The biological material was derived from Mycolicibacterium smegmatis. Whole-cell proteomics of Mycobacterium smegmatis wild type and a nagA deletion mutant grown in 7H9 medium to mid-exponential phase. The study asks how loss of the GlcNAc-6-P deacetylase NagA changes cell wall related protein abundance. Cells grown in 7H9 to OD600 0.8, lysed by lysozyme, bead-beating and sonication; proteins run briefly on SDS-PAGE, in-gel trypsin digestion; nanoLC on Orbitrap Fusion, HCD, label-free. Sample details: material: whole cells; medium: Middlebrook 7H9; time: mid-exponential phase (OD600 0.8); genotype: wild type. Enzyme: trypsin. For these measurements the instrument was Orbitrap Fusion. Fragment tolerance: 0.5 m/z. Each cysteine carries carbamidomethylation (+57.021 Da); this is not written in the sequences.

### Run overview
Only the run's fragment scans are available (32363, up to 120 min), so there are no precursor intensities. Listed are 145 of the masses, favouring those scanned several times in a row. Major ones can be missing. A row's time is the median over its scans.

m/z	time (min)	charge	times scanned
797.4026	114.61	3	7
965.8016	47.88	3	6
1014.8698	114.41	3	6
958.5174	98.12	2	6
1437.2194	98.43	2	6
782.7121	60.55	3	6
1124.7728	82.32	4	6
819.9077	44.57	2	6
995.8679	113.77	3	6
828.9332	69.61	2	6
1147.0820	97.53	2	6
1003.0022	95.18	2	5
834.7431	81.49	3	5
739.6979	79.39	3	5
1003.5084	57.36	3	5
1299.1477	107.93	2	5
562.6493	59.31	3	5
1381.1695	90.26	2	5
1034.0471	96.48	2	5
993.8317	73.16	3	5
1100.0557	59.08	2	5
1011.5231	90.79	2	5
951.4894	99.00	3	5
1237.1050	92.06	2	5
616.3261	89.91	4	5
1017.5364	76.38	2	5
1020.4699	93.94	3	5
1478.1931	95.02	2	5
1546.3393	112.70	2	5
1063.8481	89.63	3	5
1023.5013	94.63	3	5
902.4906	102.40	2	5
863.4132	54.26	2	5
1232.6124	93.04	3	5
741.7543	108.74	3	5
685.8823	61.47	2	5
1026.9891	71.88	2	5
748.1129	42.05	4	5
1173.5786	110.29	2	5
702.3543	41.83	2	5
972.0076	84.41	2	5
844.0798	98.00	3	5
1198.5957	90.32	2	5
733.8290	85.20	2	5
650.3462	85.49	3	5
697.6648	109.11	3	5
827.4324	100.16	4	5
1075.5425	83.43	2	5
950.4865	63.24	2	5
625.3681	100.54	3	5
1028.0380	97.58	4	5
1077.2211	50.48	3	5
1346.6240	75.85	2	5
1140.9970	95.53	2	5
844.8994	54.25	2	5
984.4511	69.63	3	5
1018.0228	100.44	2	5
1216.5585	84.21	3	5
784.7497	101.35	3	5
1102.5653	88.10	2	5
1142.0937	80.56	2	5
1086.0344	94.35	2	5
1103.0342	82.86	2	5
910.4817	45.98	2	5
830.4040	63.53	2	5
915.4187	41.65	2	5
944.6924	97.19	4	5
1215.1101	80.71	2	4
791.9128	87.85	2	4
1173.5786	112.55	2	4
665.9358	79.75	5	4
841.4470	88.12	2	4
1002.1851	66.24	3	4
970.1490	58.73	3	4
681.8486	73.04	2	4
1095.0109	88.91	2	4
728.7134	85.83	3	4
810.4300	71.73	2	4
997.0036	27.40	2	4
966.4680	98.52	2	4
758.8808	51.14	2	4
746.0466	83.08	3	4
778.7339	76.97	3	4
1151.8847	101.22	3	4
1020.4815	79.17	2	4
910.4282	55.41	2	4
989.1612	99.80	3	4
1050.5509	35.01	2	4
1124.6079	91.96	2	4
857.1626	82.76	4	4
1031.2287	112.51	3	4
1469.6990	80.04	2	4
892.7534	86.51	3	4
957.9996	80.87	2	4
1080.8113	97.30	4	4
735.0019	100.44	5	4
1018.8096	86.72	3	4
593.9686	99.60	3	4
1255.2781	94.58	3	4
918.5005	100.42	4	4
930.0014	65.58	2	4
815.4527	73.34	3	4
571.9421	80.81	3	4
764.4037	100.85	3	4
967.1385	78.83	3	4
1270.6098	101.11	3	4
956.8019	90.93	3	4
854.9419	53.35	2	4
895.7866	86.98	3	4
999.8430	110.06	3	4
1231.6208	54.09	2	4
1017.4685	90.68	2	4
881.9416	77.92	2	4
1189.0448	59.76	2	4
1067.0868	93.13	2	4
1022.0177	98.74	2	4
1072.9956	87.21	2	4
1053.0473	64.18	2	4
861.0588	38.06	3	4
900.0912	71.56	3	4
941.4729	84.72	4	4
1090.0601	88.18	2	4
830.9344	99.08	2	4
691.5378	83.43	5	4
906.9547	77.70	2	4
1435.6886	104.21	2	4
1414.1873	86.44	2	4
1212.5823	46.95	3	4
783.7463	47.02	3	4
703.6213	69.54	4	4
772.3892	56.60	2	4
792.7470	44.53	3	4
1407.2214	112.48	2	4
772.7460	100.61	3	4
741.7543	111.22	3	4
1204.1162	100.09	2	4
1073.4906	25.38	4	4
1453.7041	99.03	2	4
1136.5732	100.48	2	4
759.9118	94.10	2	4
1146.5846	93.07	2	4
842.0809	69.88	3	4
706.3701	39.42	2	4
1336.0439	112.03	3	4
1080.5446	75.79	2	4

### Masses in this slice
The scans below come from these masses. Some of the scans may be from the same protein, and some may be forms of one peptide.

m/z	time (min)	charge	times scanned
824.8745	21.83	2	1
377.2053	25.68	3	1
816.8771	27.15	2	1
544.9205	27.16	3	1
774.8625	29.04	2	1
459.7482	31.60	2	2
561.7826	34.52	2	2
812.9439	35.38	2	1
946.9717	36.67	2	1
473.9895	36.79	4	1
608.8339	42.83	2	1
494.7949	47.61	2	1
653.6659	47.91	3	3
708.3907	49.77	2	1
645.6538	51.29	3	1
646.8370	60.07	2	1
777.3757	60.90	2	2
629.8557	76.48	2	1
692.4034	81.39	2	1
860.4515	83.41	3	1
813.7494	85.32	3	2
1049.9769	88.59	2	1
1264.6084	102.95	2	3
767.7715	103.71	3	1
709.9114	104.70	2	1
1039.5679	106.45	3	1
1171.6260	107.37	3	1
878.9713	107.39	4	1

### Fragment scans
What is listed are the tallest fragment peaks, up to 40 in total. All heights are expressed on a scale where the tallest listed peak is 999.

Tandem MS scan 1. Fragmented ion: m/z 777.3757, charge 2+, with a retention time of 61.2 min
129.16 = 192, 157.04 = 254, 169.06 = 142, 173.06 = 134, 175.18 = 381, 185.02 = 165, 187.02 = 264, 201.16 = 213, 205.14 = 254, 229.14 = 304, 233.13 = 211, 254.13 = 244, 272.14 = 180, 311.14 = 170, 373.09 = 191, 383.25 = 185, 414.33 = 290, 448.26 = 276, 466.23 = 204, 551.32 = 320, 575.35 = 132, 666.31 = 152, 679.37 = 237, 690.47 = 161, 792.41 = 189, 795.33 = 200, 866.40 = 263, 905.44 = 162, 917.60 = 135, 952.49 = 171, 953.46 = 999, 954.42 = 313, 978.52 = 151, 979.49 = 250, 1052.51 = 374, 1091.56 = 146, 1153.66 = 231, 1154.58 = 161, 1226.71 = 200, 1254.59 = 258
Shortlist:
#1 EGITTVSAEDFASAR, 0.99
From: Homoserine dehydrogenase (MSMEG_4957, A0R221)
What each peak is: 157.04 = y1-18, 169.06 = b2-18, 175.18 = y1, 187.02 = b2, 229.14 = y2-17, 272.14 = a3, 383.25 = b4-18, 551.32 = y5, 666.31 = y6, 795.33 = y7, 866.40 = y8, 953.46 = y9, 954.42 = y9 iso1, 1052.51 = y10, 1153.66 = y11, 1154.58 = y11 iso1, 1254.59 = y12

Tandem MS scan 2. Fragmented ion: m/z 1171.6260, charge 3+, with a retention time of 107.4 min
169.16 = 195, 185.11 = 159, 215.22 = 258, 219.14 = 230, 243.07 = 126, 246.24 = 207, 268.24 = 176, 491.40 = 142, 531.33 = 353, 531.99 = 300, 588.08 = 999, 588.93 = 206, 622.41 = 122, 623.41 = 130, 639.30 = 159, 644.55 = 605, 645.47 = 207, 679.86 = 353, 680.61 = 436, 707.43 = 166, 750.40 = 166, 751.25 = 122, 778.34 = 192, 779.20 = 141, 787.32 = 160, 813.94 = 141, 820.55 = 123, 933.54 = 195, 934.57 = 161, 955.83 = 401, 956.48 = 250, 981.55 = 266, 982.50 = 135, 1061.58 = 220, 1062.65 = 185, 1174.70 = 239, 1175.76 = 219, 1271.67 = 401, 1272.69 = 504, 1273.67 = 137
Shortlist:
#1 DVIQNHLLQLLALTALEEPVSFSPHELQTEK, 0.90
From: Glucose-6-phosphate 1-dehydrogenase (zwf, I7G198)
What each peak is: 215.22 = b2, 491.40 = y8^2, 531.33 = b9^2, 588.08 = b10^2, 644.55 = b11^2, 679.86 = b12^2, 707.43 = b6, 787.32 = b14^2, 820.55 = b7, 933.54 = b8, 981.55 = y8, 982.50 = y8 iso1, 1061.58 = b9, 1062.65 = b9 iso1, 1174.70 = b10, 1175.76 = b10 iso1

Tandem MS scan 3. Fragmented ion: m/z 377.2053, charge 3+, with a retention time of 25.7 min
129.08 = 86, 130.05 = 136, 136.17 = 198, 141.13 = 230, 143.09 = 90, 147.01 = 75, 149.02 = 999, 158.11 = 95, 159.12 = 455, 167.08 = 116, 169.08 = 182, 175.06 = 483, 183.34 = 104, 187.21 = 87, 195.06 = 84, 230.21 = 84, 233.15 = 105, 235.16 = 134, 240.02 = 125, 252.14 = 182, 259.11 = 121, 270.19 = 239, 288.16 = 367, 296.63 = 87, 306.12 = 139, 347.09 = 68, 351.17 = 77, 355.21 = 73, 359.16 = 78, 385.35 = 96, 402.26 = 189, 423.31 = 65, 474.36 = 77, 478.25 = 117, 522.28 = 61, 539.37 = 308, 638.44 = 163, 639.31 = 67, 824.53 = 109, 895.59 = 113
Shortlist:
#1 HPAWVHNLR, 0.99
From: Hemerythrin HHE cation binding domain protein (MSMEI_2929, I7FKZ9)
What each peak is: 158.11 = y1-17, 159.12 = immonium W, 175.06 = y1, 235.16 = b2, 270.19 = y4^2 or y2-18, 288.16 = y2, 296.63 = b5^2, 306.12 = b3, 385.35 = y3-17, 402.26 = y3, 474.36 = b4-18, 478.25 = b8^2, 522.28 = y4-17, 539.37 = y4, 638.44 = y5, 639.31 = y5 iso1, 824.53 = y6, 895.59 = y7

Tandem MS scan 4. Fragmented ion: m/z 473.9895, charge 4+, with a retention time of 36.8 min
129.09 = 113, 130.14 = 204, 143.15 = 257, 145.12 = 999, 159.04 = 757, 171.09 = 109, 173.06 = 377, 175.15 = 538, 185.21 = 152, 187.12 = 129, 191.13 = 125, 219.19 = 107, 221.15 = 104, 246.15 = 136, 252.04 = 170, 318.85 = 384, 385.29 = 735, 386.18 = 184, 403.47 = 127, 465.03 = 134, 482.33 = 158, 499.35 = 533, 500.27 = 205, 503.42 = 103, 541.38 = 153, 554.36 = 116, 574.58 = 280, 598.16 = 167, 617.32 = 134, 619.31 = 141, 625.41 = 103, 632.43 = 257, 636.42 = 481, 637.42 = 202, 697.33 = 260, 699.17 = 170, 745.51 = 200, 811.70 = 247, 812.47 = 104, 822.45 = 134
Shortlist:
#1 TAVNDRPDTTWHNPLR, 0.99
From: Glucose-6-phosphate 1-dehydrogenase (zwf, I7G198)
What each peak is: 145.12 = a2, 159.04 = immonium W, 173.06 = b2, 175.15 = y1, 318.85 = y5^2, 385.29 = y3, 482.33 = y4-17, 499.35 = y4, 500.27 = y4 iso1, 574.58 = y14^3, 598.16 = y15^3, 636.42 = y5, 637.42 = y5 iso1, 745.51 = y12-18^2, 811.70 = y13^2, 822.45 = y6

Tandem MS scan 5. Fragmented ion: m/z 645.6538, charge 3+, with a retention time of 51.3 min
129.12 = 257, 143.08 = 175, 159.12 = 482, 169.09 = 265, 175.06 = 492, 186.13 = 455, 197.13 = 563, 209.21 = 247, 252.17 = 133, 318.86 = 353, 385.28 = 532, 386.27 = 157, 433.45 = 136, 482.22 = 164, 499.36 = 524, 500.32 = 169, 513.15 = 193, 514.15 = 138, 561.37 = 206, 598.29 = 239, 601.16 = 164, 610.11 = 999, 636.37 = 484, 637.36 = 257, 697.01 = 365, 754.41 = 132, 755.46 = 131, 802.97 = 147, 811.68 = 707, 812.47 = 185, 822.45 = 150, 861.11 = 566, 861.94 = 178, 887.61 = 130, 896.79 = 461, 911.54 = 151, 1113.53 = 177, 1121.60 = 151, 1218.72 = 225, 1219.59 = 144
Relative to scan 4, the neutral mass is about 42.01 Da heavier. Shared peaks include scan 4's y1, y3, y4, y5, y5^2, y6, y13^2 and y15^3.
Shortlist:
#1 [Acetyl]-TAVNDRPDTTWHNPLR, 0.99
From: Glucose-6-phosphate 1-dehydrogenase (zwf, I7G198)
What each peak is: 159.12 = immonium W, 175.06 = y1, 197.13 = b2-18, 318.86 = y5^2, 385.28 = y3, 386.27 = y3 iso1, 482.22 = y4-17, 499.36 = y4, 500.32 = y4 iso1, 513.15 = y8^2, 561.37 = y9-18^2, 598.29 = y15^3, 636.37 = y5, 637.36 = y5 iso1, 697.01 = y11^2, 754.41 = y12^2, 811.68 = y13^2, 822.45 = y6, 861.11 = y14^2, 887.61 = y15-18^2, 896.79 = y15^2, 911.54 = b8, 1113.53 = b10, 1121.60 = y9-18

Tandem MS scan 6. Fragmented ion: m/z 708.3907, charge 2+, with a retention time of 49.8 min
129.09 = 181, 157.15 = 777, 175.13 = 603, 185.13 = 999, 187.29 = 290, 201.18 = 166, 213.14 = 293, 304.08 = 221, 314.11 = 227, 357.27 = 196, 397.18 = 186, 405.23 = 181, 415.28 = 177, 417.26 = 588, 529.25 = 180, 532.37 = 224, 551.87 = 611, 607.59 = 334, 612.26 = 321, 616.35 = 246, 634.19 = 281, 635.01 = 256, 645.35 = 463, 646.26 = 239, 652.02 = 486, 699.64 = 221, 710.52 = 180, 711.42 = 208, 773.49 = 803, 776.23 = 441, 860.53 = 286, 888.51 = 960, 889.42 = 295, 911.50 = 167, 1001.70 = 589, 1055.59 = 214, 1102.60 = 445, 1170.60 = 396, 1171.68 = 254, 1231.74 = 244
Shortlist:
#1 LAETLDKLDIER, 0.99
From: Glucose-6-phosphate 1-dehydrogenase (zwf, I7G198)
What each peak is: 157.15 = a2 or y1-18, 175.13 = y1, 185.13 = b2, 304.08 = y2, 314.11 = b3, 397.18 = b4-18, 415.28 = b4, 417.26 = y3, 532.37 = y4, 551.87 = y9^2, 616.35 = y10^2, 645.35 = y5, 646.26 = y5 iso1, 652.02 = y11^2, 699.64 = prec-18^2, 773.49 = y6, 888.51 = y7, 889.42 = y7 iso1, 1001.70 = y8, 1102.60 = y9, 1231.74 = y10

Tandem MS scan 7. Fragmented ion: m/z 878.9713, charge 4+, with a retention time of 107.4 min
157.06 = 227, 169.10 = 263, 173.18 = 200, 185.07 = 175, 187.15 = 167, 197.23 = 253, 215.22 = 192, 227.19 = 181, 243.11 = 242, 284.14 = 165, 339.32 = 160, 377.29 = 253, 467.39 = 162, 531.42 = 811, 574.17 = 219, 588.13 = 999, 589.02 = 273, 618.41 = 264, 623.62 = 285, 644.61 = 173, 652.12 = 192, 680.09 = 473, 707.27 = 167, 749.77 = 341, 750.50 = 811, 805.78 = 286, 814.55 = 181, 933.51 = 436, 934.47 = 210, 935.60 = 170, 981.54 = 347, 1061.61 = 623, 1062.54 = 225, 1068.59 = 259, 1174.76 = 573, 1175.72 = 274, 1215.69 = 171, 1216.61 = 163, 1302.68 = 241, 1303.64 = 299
Same neutral mass as scan 2, in a different charge state and at about the same time. The peaks in common include that scan's b8, b9, b9^2, b10, b10^2, b11^2, b12^2 and y8.
Shortlist:
#1 DVIQNHLLQLLALTALEEPVSFSPHELQTEK, 0.99
From: Glucose-6-phosphate 1-dehydrogenase (zwf, I7G198)
What each peak is: 187.15 = a2, 197.23 = b2-18, 215.22 = b2, 377.29 = y3, 467.39 = b8^2, 531.42 = b9^2, 588.13 = b10^2, 618.41 = y5, 644.61 = b11^2, 652.12 = y11^2, 680.09 = b12^2, 707.27 = b6, 933.51 = b8, 934.47 = b8 iso1, 981.54 = y8, 1061.61 = b9, 1062.54 = b9 iso1, 1068.59 = y9, 1174.76 = b10, 1175.72 = b10 iso1, 1215.69 = y10, 1216.61 = y10 iso1, 1302.68 = y11

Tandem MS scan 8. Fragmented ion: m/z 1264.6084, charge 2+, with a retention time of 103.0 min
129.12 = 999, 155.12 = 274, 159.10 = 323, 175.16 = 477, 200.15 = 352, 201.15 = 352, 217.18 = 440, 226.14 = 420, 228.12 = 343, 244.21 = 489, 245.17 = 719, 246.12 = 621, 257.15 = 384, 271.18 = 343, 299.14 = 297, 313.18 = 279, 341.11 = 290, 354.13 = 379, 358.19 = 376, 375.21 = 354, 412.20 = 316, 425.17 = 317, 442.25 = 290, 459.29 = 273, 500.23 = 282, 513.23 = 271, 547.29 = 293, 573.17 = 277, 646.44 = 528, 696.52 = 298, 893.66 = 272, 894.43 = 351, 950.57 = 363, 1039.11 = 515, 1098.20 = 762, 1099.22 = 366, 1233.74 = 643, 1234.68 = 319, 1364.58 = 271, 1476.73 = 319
Shortlist:
#1 LMFYGQGAGGAPTASAVMGDVVMAAR, 0.60
#2 other, 0.40
From: Homoserine dehydrogenase (MSMEG_4957, A0R221), if the peptide is right
What each peak is: 175.16 = y1, 217.18 = a2, 228.12 = y2-18, 245.17 = b2, 299.14 = y3-18, 547.29 = y5, 646.44 = y6

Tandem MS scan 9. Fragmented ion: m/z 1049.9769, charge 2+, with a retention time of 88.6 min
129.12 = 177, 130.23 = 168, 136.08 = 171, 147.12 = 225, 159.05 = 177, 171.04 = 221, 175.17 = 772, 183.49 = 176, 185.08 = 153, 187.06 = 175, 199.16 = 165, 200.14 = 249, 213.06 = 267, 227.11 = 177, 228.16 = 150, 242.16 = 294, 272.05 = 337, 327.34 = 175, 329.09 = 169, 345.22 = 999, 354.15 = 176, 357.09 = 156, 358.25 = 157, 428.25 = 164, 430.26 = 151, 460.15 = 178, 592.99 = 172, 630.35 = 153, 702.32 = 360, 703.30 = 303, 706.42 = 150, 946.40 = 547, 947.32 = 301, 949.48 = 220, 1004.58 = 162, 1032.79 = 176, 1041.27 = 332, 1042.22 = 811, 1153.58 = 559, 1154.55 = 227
Shortlist:
#1 RDWEDEDFGQVVYDAVR, 0.90
From: Glucose-6-phosphate 1-dehydrogenase (zwf, I7G198)
What each peak is: 129.12 = a1, 136.08 = immonium Y, 159.05 = immonium W, 175.17 = y1, 272.05 = b2, 327.34 = y3-18, 345.22 = y3, 430.26 = a3, 460.15 = y4, 702.32 = b5, 946.40 = b7, 947.32 = b7 iso1, 949.48 = y8, 1041.27 = prec-18^2, 1153.58 = y10, 1154.55 = y10 iso1

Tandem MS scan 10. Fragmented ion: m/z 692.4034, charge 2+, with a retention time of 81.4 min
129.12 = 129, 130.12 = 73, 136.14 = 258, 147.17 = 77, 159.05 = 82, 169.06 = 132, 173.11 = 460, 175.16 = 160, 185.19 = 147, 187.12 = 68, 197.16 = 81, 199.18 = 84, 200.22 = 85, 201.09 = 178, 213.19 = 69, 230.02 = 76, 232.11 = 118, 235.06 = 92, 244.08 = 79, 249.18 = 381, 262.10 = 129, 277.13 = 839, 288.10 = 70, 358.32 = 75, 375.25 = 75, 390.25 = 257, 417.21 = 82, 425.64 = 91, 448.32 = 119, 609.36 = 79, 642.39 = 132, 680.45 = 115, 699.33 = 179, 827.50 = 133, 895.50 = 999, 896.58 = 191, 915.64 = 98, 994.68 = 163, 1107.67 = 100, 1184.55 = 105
Shortlist:
#1 YLIVPVGPGALER, 0.99
From: Phenazine biosynthesis protein PhzF (MSMEI_6598, I7GGP2)
What each peak is: 175.16 = y1, 249.18 = a2, 277.13 = b2, 390.25 = b3, 417.21 = y3, 448.32 = y9^2, 642.39 = y6, 699.33 = y7, 895.50 = y9, 896.58 = b9, 994.68 = y10, 1107.67 = y11

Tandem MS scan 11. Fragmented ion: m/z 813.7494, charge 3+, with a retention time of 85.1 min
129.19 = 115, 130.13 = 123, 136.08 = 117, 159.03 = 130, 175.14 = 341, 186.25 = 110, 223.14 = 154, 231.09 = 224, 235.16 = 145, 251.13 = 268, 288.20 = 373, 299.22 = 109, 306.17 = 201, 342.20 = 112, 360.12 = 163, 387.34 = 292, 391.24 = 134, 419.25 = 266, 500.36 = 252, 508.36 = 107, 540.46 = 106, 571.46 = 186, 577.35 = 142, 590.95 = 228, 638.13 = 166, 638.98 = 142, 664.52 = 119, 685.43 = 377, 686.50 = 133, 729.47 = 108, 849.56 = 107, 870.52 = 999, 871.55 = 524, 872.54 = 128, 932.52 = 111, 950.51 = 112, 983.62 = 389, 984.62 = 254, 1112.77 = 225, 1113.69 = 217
Shortlist:
#1 APHLPFDATM[Oxidation]TEELGQNALVIR, 0.99
From: Glucose-6-phosphate 1-dehydrogenase (zwf, I7G198)
What each peak is: 175.14 = y1, 288.20 = y2, 306.17 = b3, 387.34 = y3, 391.24 = a4, 419.25 = b4, 500.36 = y4, 571.46 = y5, 590.95 = b11-18^2, 664.52 = b12^2, 685.43 = y6, 686.50 = y6 iso1, 849.56 = b8, 870.52 = y8, 871.55 = y8 iso1, 932.52 = b9-18, 950.51 = b9, 983.62 = y9, 984.62 = y9 iso1, 1112.77 = y10

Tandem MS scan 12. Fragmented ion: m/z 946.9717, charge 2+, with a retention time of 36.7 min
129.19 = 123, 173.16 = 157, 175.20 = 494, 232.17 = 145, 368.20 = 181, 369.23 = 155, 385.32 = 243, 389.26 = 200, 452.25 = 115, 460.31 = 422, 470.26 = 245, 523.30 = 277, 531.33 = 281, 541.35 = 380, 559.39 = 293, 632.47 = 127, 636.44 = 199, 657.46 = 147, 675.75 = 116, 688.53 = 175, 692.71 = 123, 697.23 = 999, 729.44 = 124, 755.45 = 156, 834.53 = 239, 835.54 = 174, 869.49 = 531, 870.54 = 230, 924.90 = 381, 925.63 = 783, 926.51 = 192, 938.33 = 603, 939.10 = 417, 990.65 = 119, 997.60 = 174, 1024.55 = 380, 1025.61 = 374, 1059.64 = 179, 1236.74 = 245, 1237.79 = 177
The same neutral mass as scan 4, in a different charge state and at about the same time. The peaks in common include that scan's b2, y1, y3 and y5.
Shortlist:
#1 TAVNDRPDTTWHNPLR, 0.90
From: Glucose-6-phosphate 1-dehydrogenase (zwf, I7G198)
What each peak is: 173.16 = b2, 175.20 = y1, 368.20 = b4-18 or y3-17, 385.32 = y3, 636.44 = y5, 657.46 = b6, 697.23 = y11^2, 869.49 = b8, 870.54 = b8 iso1, 938.33 = prec-18^2, 1024.55 = y8, 1236.74 = y10, 1237.79 = y10 iso1

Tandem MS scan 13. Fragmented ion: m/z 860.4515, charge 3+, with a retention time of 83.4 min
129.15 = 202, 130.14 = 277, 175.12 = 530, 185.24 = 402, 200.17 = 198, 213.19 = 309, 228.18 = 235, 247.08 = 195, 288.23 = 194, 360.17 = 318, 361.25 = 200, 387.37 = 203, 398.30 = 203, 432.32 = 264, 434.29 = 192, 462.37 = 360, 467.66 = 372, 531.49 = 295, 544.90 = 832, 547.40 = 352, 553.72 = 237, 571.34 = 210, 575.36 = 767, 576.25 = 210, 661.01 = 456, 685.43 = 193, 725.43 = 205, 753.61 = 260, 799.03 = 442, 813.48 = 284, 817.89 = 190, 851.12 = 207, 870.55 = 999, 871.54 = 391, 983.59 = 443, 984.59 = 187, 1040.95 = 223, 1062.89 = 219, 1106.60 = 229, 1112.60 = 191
Compared with scan 11, this peptide measures about 140.11 Da heavier. The peaks in common include that scan's y1, y2, y3, y5, y6, y8, y9 and y10.
Shortlist:
#1 RAPHLPFDATMTEELGQNALVIR, 0.99
From: Glucose-6-phosphate 1-dehydrogenase (zwf, I7G198)
What each peak is: 129.15 = a1, 175.12 = y1, 200.17 = a2, 228.18 = b2, 288.23 = y2, 387.37 = y3, 434.29 = a4, 462.37 = b4, 467.66 = b8^2, 547.40 = a5, 553.72 = b10^2, 571.34 = y5, 575.36 = b5, 576.25 = b5 iso1, 661.01 = b12-18^2, 685.43 = y6, 725.43 = b13-18^2, 799.03 = b14^2, 813.48 = y7, 870.55 = y8, 871.54 = y8 iso1, 983.59 = y9, 984.59 = y9 iso1, 1040.95 = b19^2, 1106.60 = b10, 1112.60 = y10

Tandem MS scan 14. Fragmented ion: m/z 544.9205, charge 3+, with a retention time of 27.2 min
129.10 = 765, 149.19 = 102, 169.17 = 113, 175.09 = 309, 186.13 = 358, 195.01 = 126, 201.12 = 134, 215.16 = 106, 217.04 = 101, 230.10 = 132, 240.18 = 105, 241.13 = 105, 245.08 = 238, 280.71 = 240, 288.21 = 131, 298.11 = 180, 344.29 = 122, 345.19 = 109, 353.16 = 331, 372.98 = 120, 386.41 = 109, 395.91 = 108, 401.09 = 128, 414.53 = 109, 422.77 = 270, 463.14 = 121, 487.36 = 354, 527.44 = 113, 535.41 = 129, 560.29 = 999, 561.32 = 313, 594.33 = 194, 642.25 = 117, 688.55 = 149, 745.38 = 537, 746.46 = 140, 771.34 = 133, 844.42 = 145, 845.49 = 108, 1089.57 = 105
Shortlist:
#1 QEGMVDEVGKPCGAR, 0.99
From: Homoserine dehydrogenase (MSMEG_4957, A0R221)
What each peak is: 175.09 = y1, 230.10 = a2, 240.18 = b2-18, 280.71 = y5^2, 298.11 = b3-17, 372.98 = y7^2, 422.77 = y8^2, 463.14 = y4, 487.36 = y9^2, 560.29 = y5, 561.32 = y5 iso1, 594.33 = y11^2, 642.25 = b6-18, 688.55 = y13^2, 745.38 = y7, 746.46 = y7 iso1, 771.34 = b7-18, 844.42 = y8

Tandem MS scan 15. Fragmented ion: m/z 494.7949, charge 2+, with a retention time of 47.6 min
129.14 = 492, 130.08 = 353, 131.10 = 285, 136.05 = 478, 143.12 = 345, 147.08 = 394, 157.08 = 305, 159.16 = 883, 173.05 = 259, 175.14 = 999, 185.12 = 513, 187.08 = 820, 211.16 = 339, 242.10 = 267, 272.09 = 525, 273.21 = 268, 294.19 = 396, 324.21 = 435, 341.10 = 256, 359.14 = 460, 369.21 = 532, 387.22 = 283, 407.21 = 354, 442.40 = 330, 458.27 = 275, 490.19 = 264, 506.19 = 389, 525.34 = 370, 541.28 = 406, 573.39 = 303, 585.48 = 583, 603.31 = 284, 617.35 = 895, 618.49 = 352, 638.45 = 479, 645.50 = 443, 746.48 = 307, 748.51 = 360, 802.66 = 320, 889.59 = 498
Shortlist:
#1 VSGQPLLFK, 0.99
From: Ribonuclease VapC (vapC, A0QRY6)
What each peak is: 147.08 = y1, 159.16 = a2, 187.08 = b2, 294.19 = y2, 407.21 = y3, 617.35 = y5, 618.49 = y5 iso1, 889.59 = y8

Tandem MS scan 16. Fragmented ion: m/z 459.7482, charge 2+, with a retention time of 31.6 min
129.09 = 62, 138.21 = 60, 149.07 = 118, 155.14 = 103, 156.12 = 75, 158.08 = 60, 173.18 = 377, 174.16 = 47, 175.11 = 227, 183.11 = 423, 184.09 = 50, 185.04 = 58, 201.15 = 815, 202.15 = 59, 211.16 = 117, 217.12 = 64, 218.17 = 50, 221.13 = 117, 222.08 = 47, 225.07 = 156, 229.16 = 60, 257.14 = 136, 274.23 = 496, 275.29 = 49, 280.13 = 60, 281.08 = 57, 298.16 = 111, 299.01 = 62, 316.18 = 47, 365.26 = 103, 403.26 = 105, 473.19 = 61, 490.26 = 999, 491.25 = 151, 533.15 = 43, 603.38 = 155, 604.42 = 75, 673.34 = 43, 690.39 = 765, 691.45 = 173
Shortlist:
#1 EVSISEVR, 0.99
From: Homoserine dehydrogenase (MSMEG_4957, A0R221)
What each peak is: 158.08 = y1-17, 175.11 = y1, 201.15 = a2, 211.16 = b2-18, 229.16 = b2, 257.14 = y2-17, 274.23 = y2, 298.16 = b3-18, 316.18 = b3, 403.26 = y3, 473.19 = y4-17, 490.26 = y4, 491.25 = y4 iso1, 603.38 = y5, 604.42 = y5 iso1, 673.34 = y6-17, 690.39 = y6, 691.45 = y6 iso1

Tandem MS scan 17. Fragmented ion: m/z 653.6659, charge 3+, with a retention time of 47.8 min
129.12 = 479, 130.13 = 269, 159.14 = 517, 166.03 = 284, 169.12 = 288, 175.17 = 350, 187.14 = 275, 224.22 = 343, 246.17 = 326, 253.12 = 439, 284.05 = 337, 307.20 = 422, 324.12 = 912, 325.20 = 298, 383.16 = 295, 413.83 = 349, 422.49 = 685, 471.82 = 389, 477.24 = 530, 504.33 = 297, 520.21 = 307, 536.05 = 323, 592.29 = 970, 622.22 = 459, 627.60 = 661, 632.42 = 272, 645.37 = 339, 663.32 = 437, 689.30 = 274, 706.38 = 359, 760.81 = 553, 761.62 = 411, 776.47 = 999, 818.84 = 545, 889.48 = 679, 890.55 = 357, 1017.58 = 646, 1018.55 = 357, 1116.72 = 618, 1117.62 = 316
Shortlist:
#1 WHDPAVHVQLLADSNTR, 0.99
From: Antigen 85-C (MSMEG_6396, A0R621)
What each peak is: 159.14 = immonium W, 175.17 = y1, 324.12 = b2, 422.49 = b7^2, 471.82 = b8^2, 477.24 = y4, 536.05 = b9^2, 592.29 = y5, 627.60 = y11^2, 663.32 = y6, 689.30 = b6-17, 706.38 = b6, 760.81 = y14^2, 776.47 = y7, 818.84 = y15^2, 889.48 = y8, 890.55 = y8 iso1, 1017.58 = y9, 1018.55 = y9 iso1, 1116.72 = y10, 1117.62 = y10 iso1

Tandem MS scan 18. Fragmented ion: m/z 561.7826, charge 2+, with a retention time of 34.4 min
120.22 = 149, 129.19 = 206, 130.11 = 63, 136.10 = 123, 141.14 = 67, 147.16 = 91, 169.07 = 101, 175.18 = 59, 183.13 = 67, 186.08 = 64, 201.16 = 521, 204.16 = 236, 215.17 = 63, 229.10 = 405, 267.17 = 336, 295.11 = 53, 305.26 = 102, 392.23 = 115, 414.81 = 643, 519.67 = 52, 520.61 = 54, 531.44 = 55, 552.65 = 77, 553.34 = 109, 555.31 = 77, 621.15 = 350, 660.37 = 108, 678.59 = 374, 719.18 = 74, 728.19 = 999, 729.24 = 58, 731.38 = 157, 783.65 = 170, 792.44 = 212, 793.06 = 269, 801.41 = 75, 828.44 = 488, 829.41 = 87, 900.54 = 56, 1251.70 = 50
Shortlist:
#1 FFPAEQAGGAK, 0.98
From: 2-dehydro-3-deoxy-phosphogluconate aldolase (eda, A0QP88)
What each peak is: 129.19 = y1-18, 147.16 = y1, 201.16 = y2-17, 267.17 = a2, 295.11 = b2, 392.23 = b3, 414.81 = y9^2, 531.44 = y6, 660.37 = y7, 731.38 = y8, 828.44 = y9, 829.41 = y9 iso1

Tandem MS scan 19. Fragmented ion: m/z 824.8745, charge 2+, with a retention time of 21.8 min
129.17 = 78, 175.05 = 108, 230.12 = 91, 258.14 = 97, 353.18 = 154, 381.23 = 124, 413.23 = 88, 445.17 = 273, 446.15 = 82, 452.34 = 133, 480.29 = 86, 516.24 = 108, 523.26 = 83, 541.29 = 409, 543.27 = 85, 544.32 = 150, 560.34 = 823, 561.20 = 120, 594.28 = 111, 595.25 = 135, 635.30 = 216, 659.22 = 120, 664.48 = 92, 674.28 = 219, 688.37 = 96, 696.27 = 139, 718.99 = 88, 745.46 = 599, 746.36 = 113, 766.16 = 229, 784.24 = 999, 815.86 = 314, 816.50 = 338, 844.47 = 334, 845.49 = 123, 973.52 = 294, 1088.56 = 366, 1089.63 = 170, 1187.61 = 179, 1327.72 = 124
Against scan 14, this peptide measures about 15.99 Da heavier. Shared peaks include scan 14's y1, y5, y7 and y8. Shifted by that mass, divided by the ion's charge: scan 14's y13^2 to 696.27.
Shortlist:
#1 QEGM[Oxidation]VDEVGKPCGAR, 0.99
From: Homoserine dehydrogenase (MSMEG_4957, A0R221)
What each peak is: 175.05 = y1, 230.12 = a2, 258.14 = b2, 445.17 = b4-17, 446.15 = b4-17 iso1, 543.27 = b5-18 or y5-17, 544.32 = b5-17, 560.34 = y5, 659.22 = b6-17, 688.37 = y6, 696.27 = y13^2, 745.46 = y7, 746.36 = y7 iso1, 815.86 = prec-18^2, 844.47 = y8, 845.49 = y8 iso1, 973.52 = y9, 1088.56 = y10, 1089.63 = y10 iso1, 1187.61 = y11

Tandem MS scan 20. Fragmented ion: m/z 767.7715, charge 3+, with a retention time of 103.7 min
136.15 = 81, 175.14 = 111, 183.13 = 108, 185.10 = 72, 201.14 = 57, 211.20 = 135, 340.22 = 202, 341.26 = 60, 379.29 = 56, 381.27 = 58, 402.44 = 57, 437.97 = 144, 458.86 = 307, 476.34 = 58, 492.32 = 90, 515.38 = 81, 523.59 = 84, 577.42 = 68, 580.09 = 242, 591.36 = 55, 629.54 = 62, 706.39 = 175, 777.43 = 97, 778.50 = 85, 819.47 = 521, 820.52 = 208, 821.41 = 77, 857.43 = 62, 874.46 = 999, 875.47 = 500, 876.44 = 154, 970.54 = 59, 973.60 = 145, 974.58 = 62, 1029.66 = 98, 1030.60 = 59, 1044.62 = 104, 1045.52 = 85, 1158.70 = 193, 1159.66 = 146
Shortlist:
#1 AVAHLVDLPLEVAVPSLTVMAR, 0.99
From: Short-chain dehydrogenase/reductase SDR (MSMEG_2019, A0QTZ4)
What each peak is: 175.14 = y1, 379.29 = b4, 437.97 = y8^2, 458.86 = b9^2, 476.34 = y4, 492.32 = b5, 515.38 = b10^2, 577.42 = y5, 580.09 = b11^2, 591.36 = b6, 629.54 = b12^2, 706.39 = b7, 777.43 = y7, 819.47 = b8, 820.52 = b8 iso1, 857.43 = y8-17, 874.46 = y8, 875.47 = y8 iso1, 973.60 = y9, 974.58 = y9 iso1, 1029.66 = b10, 1044.62 = y10, 1045.52 = y10 iso1, 1158.70 = b11, 1159.66 = b11 iso1

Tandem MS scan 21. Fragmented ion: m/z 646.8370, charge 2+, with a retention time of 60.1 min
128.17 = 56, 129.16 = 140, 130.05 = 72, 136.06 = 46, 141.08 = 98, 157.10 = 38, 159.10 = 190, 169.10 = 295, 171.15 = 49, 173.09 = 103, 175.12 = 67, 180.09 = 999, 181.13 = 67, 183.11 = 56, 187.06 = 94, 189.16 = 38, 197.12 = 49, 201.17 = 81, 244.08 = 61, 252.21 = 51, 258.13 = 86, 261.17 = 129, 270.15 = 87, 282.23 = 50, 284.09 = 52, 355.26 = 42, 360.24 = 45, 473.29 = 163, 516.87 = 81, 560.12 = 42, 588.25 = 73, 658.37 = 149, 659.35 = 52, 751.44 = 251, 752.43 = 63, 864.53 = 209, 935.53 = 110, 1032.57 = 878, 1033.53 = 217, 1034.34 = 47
Shortlist:
#1 LM[Oxidation]PAIYDLANR, 0.99
From: Glucose-6-phosphate 1-dehydrogenase (zwf, I7G198)
What each peak is: 136.06 = immonium Y, 157.10 = y1-18, 175.12 = y1, 261.17 = b2, 360.24 = y3, 473.29 = y4, 516.87 = y9^2, 588.25 = y5, 751.44 = y6, 752.43 = y6 iso1, 864.53 = y7, 935.53 = y8, 1032.57 = y9, 1033.53 = y9 iso1

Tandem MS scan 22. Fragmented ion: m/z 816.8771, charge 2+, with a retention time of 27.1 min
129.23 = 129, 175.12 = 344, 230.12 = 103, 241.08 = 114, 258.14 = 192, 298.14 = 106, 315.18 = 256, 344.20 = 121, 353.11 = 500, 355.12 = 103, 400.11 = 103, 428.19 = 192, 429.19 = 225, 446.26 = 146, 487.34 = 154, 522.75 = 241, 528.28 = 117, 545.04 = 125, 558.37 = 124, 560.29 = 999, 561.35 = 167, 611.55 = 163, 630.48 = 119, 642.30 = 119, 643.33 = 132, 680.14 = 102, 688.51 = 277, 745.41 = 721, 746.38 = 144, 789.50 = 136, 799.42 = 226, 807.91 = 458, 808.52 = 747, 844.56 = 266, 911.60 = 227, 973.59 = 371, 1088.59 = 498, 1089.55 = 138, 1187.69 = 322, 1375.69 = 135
Same neutral mass as scan 14, in a different charge state and at about the same time. Shared peaks include that scan's y1, y5, y7, y8 and y9^2.
Shortlist:
#1 QEGMVDEVGKPCGAR, 0.99
From: Homoserine dehydrogenase (MSMEG_4957, A0R221)
What each peak is: 175.12 = y1, 230.12 = a2, 241.08 = b2-17, 258.14 = b2, 298.14 = b3-17, 315.18 = b3, 428.19 = b4-18, 429.19 = b4-17, 446.26 = b4, 487.34 = y9^2, 528.28 = b5-17, 545.04 = y10^2, 560.29 = y5, 561.35 = y5 iso1, 642.30 = b6-18, 643.33 = b6-17, 688.51 = y6 or y13^2, 745.41 = y7, 746.38 = y7 iso1, 789.50 = b7, 807.91 = prec-18^2, 844.56 = y8, 973.59 = y9, 1088.59 = y10, 1089.55 = y10 iso1, 1187.69 = y11, 1375.69 = y13

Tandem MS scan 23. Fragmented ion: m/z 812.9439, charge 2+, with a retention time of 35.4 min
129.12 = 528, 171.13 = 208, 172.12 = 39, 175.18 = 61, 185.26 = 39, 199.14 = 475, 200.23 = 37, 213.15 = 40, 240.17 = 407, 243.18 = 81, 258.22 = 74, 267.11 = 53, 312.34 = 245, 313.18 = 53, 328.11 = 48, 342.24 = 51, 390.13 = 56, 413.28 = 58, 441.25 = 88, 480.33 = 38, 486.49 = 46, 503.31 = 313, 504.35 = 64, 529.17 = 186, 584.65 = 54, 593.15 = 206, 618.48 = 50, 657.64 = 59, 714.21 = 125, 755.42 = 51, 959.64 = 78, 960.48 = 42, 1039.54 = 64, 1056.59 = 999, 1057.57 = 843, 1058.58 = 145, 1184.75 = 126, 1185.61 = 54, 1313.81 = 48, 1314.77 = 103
Shortlist:
#1 VVIEKPFGHDLGSAR, 0.99
From: Glucose-6-phosphate 1-dehydrogenase (zwf, I7G198)
What each peak is: 171.13 = a2, 175.18 = y1, 199.14 = b2, 312.34 = b3, 390.13 = y4, 413.28 = a4, 441.25 = b4, 480.33 = y9^2, 486.49 = y5-17, 503.31 = y5, 504.35 = y5 iso1, 529.17 = y10^2, 593.15 = y11^2, 618.48 = y6, 657.64 = y12^2, 714.21 = y13^2, 755.42 = y7, 959.64 = y9, 960.48 = y9 iso1, 1039.54 = y10-17, 1056.59 = y10, 1057.57 = y10 iso1, 1184.75 = y11, 1185.61 = y11 iso1, 1313.81 = y12

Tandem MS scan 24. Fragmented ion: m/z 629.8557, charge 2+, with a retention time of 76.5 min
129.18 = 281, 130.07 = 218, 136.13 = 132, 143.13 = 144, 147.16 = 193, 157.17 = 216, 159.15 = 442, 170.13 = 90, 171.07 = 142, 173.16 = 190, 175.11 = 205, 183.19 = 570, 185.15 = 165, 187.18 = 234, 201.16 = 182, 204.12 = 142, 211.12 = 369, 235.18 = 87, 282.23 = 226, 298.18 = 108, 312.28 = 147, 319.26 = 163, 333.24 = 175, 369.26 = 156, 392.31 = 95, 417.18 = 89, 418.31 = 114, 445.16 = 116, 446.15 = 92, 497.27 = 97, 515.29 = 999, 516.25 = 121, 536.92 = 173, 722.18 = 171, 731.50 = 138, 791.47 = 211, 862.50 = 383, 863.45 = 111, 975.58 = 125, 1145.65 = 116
Shortlist:
#1 VSPLAYLPVDGK, 0.99
From: Hemerythrin HHE cation binding domain protein (MSMEI_2929, I7FKZ9)
What each peak is: 129.18 = y1-18, 136.13 = immonium Y, 147.16 = y1, 159.15 = a2, 170.13 = b2-17, 187.18 = b2, 204.12 = y2, 319.26 = y3, 369.26 = a4, 418.31 = y4, 497.27 = y5-18, 515.29 = y5, 516.25 = y5 iso1, 536.92 = y10^2, 791.47 = y7, 862.50 = y8, 863.45 = y8 iso1, 975.58 = y9

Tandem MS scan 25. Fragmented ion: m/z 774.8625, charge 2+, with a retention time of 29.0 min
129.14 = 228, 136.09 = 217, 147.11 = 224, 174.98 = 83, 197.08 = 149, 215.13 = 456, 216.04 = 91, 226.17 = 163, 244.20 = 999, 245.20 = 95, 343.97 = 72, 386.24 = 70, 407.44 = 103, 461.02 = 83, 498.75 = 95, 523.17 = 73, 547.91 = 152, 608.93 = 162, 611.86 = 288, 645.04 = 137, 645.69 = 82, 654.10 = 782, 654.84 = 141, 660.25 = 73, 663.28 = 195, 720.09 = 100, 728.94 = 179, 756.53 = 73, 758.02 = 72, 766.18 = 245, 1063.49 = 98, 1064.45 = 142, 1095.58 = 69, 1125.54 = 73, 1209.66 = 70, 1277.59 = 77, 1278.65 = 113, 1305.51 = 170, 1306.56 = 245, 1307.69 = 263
Shortlist:
#1 ELPDDERDATYPK, 0.99
From: Hemerythrin HHE cation binding domain protein (MSMEI_2929, I7FKZ9)
What each peak is: 129.14 = y1-18, 136.09 = immonium Y, 147.11 = y1, 215.13 = a2, 226.17 = y2-18, 244.20 = y2, 547.91 = y9^2, 654.10 = y11^2, 766.18 = prec-18^2, 1125.54 = b10-17, 1209.66 = y10, 1277.59 = a11, 1305.51 = b11, 1306.56 = y11

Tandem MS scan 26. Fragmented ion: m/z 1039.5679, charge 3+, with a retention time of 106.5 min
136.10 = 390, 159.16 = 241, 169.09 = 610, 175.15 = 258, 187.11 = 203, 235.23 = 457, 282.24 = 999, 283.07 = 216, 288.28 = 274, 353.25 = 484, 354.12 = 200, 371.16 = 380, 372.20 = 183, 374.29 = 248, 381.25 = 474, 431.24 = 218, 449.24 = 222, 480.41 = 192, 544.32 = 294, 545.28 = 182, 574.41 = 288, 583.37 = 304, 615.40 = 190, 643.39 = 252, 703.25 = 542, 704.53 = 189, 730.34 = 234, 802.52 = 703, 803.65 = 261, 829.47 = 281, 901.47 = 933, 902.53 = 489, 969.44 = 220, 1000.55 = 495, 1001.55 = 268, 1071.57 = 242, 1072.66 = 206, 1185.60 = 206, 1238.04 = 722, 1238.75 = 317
Shortlist:
#1 VYPALVPLTHPLAAVNGAFNAVVVEAEAAGR, 0.90
From: Homoserine dehydrogenase (MSMEG_4957, A0R221)
What each peak is: 136.10 = immonium Y, 175.15 = y1, 235.23 = a2, 374.29 = y4, 431.24 = b4, 544.32 = b5, 574.41 = y6, 615.40 = a6, 643.39 = b6, 703.25 = y7, 802.52 = y8, 803.65 = y8 iso1, 829.47 = b16^2, 901.47 = y9, 902.53 = y9 iso1, 1000.55 = y10, 1001.55 = y10 iso1, 1071.57 = y11, 1072.66 = y11 iso1, 1185.60 = y12, 1238.04 = y25^2

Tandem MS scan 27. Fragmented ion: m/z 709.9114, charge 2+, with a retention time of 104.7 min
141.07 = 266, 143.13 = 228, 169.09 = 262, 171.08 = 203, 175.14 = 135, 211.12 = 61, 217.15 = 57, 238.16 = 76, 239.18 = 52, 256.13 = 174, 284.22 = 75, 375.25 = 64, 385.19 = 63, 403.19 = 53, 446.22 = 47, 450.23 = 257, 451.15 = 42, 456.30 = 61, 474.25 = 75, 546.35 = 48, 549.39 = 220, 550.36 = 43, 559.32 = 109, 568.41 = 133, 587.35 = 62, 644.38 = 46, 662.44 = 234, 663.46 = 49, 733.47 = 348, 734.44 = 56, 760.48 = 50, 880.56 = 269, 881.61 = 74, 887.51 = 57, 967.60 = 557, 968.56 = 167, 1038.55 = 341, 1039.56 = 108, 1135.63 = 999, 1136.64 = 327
Shortlist:
#1 GLLPASFALVGFAR, 0.99
From: Glucose-6-phosphate 1-dehydrogenase (zwf, I7G198)
What each peak is: 143.13 = a2, 171.08 = b2, 175.14 = y1, 256.13 = a3, 284.22 = b3, 375.25 = y3-18, 450.23 = y4, 451.15 = y4 iso1, 549.39 = y5, 550.36 = y5 iso1, 559.32 = y11-18^2, 568.41 = y11^2, 644.38 = y6-18, 662.44 = y6, 663.46 = y6 iso1, 733.47 = y7, 734.44 = y7 iso1, 880.56 = y8, 881.61 = y8 iso1, 967.60 = y9, 968.56 = y9 iso1, 1038.55 = y10, 1039.56 = y10 iso1, 1135.63 = y11, 1136.64 = y11 iso1

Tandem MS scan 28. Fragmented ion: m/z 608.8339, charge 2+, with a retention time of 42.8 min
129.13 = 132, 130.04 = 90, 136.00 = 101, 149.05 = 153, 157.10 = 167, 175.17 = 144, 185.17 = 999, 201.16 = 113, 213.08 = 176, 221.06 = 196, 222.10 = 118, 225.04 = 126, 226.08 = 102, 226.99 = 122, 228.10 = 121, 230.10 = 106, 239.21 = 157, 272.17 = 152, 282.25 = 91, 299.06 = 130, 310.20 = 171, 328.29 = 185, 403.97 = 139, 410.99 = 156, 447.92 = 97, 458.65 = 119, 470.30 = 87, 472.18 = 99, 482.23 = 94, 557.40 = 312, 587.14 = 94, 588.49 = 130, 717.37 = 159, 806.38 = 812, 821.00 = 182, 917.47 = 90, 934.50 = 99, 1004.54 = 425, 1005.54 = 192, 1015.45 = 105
Shortlist:
#1 VIDATCPLVTK, 0.90
From: 4-hydroxy-3-methylbut-2-enyl diphosphate reductase (ispH1, I7GDQ8)
What each peak is: 129.13 = y1-18, 185.17 = a2, 213.08 = b2, 310.20 = b3-18, 328.29 = b3, 482.23 = b5-18, 557.40 = y5, 717.37 = y6, 1004.54 = y9, 1005.54 = y9 iso1

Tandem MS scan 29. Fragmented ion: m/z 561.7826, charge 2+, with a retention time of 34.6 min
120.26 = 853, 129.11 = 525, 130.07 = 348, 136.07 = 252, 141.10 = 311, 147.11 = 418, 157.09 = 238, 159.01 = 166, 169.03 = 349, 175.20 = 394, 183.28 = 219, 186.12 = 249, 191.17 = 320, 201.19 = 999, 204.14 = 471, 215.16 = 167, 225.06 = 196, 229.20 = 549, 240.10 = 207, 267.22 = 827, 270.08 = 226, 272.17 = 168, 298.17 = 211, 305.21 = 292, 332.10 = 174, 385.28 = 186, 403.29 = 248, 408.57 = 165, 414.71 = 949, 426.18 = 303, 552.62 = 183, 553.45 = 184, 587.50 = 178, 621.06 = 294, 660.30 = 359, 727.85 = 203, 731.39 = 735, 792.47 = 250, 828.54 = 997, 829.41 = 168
The same precursor as scan 18 and at about the same time. Shared peaks include that scan's y1, y7, y8, y9 and y9^2.
Shortlist:
#1 FFPAEQAGGAK, 0.99
From: 2-dehydro-3-deoxy-phosphogluconate aldolase (eda, A0QP88)
What each peak is: 129.11 = y1-18, 147.11 = y1, 267.22 = a2, 332.10 = y4, 385.28 = y5-18, 403.29 = y5, 414.71 = y9^2, 552.62 = prec-18^2, 660.30 = y7, 731.39 = y8, 828.54 = y9, 829.41 = y9 iso1

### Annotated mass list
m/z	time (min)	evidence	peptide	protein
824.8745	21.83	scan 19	QEGM[Oxidation]VDEVGKPCGAR	Homoserine dehydrogenase (A0R221)
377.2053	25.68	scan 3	HPAWVHNLR	Hemerythrin HHE cation binding domain protein (I7FKZ9)
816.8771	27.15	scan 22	QEGMVDEVGKPCGAR	Homoserine dehydrogenase (A0R221)
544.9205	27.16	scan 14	QEGMVDEVGKPCGAR	Homoserine dehydrogenase (A0R221)
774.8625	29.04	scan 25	ELPDDERDATYPK	Hemerythrin HHE cation binding domain protein (I7FKZ9)
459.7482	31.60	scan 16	EVSISEVR	Homoserine dehydrogenase (A0R221)
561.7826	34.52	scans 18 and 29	FFPAEQAGGAK	eda
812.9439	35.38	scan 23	VVIEKPFGHDLGSAR	zwf
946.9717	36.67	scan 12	TAVNDRPDTTWHNPLR	zwf
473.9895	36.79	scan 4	TAVNDRPDTTWHNPLR	zwf
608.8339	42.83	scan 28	VIDATCPLVTK	ispH1
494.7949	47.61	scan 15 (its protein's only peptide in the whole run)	VSGQPLLFK	vapC (rests on one peptide)
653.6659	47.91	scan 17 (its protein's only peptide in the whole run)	WHDPAVHVQLLADSNTR	Antigen 85-C (A0R621) (rests on one peptide)
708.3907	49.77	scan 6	LAETLDKLDIER	zwf
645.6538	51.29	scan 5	[Acetyl]-TAVNDRPDTTWHNPLR	zwf
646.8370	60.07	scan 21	LM[Oxidation]PAIYDLANR	zwf
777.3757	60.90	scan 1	EGITTVSAEDFASAR	Homoserine dehydrogenase (A0R221)
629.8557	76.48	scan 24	VSPLAYLPVDGK	Hemerythrin HHE cation binding domain protein (I7FKZ9)
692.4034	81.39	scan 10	YLIVPVGPGALER	Phenazine biosynthesis protein PhzF (I7GGP2)
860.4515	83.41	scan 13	RAPHLPFDATMTEELGQNALVIR	zwf
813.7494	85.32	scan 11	APHLPFDATM[Oxidation]TEELGQNALVIR	zwf
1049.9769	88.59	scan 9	RDWEDEDFGQVVYDAVR	zwf
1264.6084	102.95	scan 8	LMFYGQGAGGAPTASAVMGDVVMAAR (uncertain)	Homoserine dehydrogenase (A0R221), if the peptide is right
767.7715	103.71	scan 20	AVAHLVDLPLEVAVPSLTVMAR	Short-chain dehydrogenase/reductase SDR (A0QTZ4)
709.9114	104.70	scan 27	GLLPASFALVGFAR	zwf
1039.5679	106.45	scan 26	VYPALVPLTHPLAAVNGAFNAVVVEAEAAGR	Homoserine dehydrogenase (A0R221)
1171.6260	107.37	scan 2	DVIQNHLLQLLALTALEEPVSFSPHELQTEK	zwf
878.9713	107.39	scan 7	DVIQNHLLQLLALTALEEPVSFSPHELQTEK	zwf

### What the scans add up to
- Scans 1, 14, 16, 19, 22 and 26: 4 peptides of Homoserine dehydrogenase (MSMEG_4957, A0R221). These scans cover residues 226-240, 268-298 and 377-399 of its 439 residues. Scan 8 may belong here too.
- Scans 2, 4, 5, 6, 7, 9, 11, 12, 13, 21, 23 and 27: 9 peptides of Glucose-6-phosphate 1-dehydrogenase (zwf, I7G198). These scans cover residues 2-17, 47-88, 123-134, 174-188, 265-295 and 383-405 of its 516 residues.
- Scans 3, 24 and 25: 3 peptides of Hemerythrin HHE cation binding domain protein (MSMEI_2929, I7FKZ9). These scans cover residues 60-71, 84-92 and 112-124 of its 151 residues.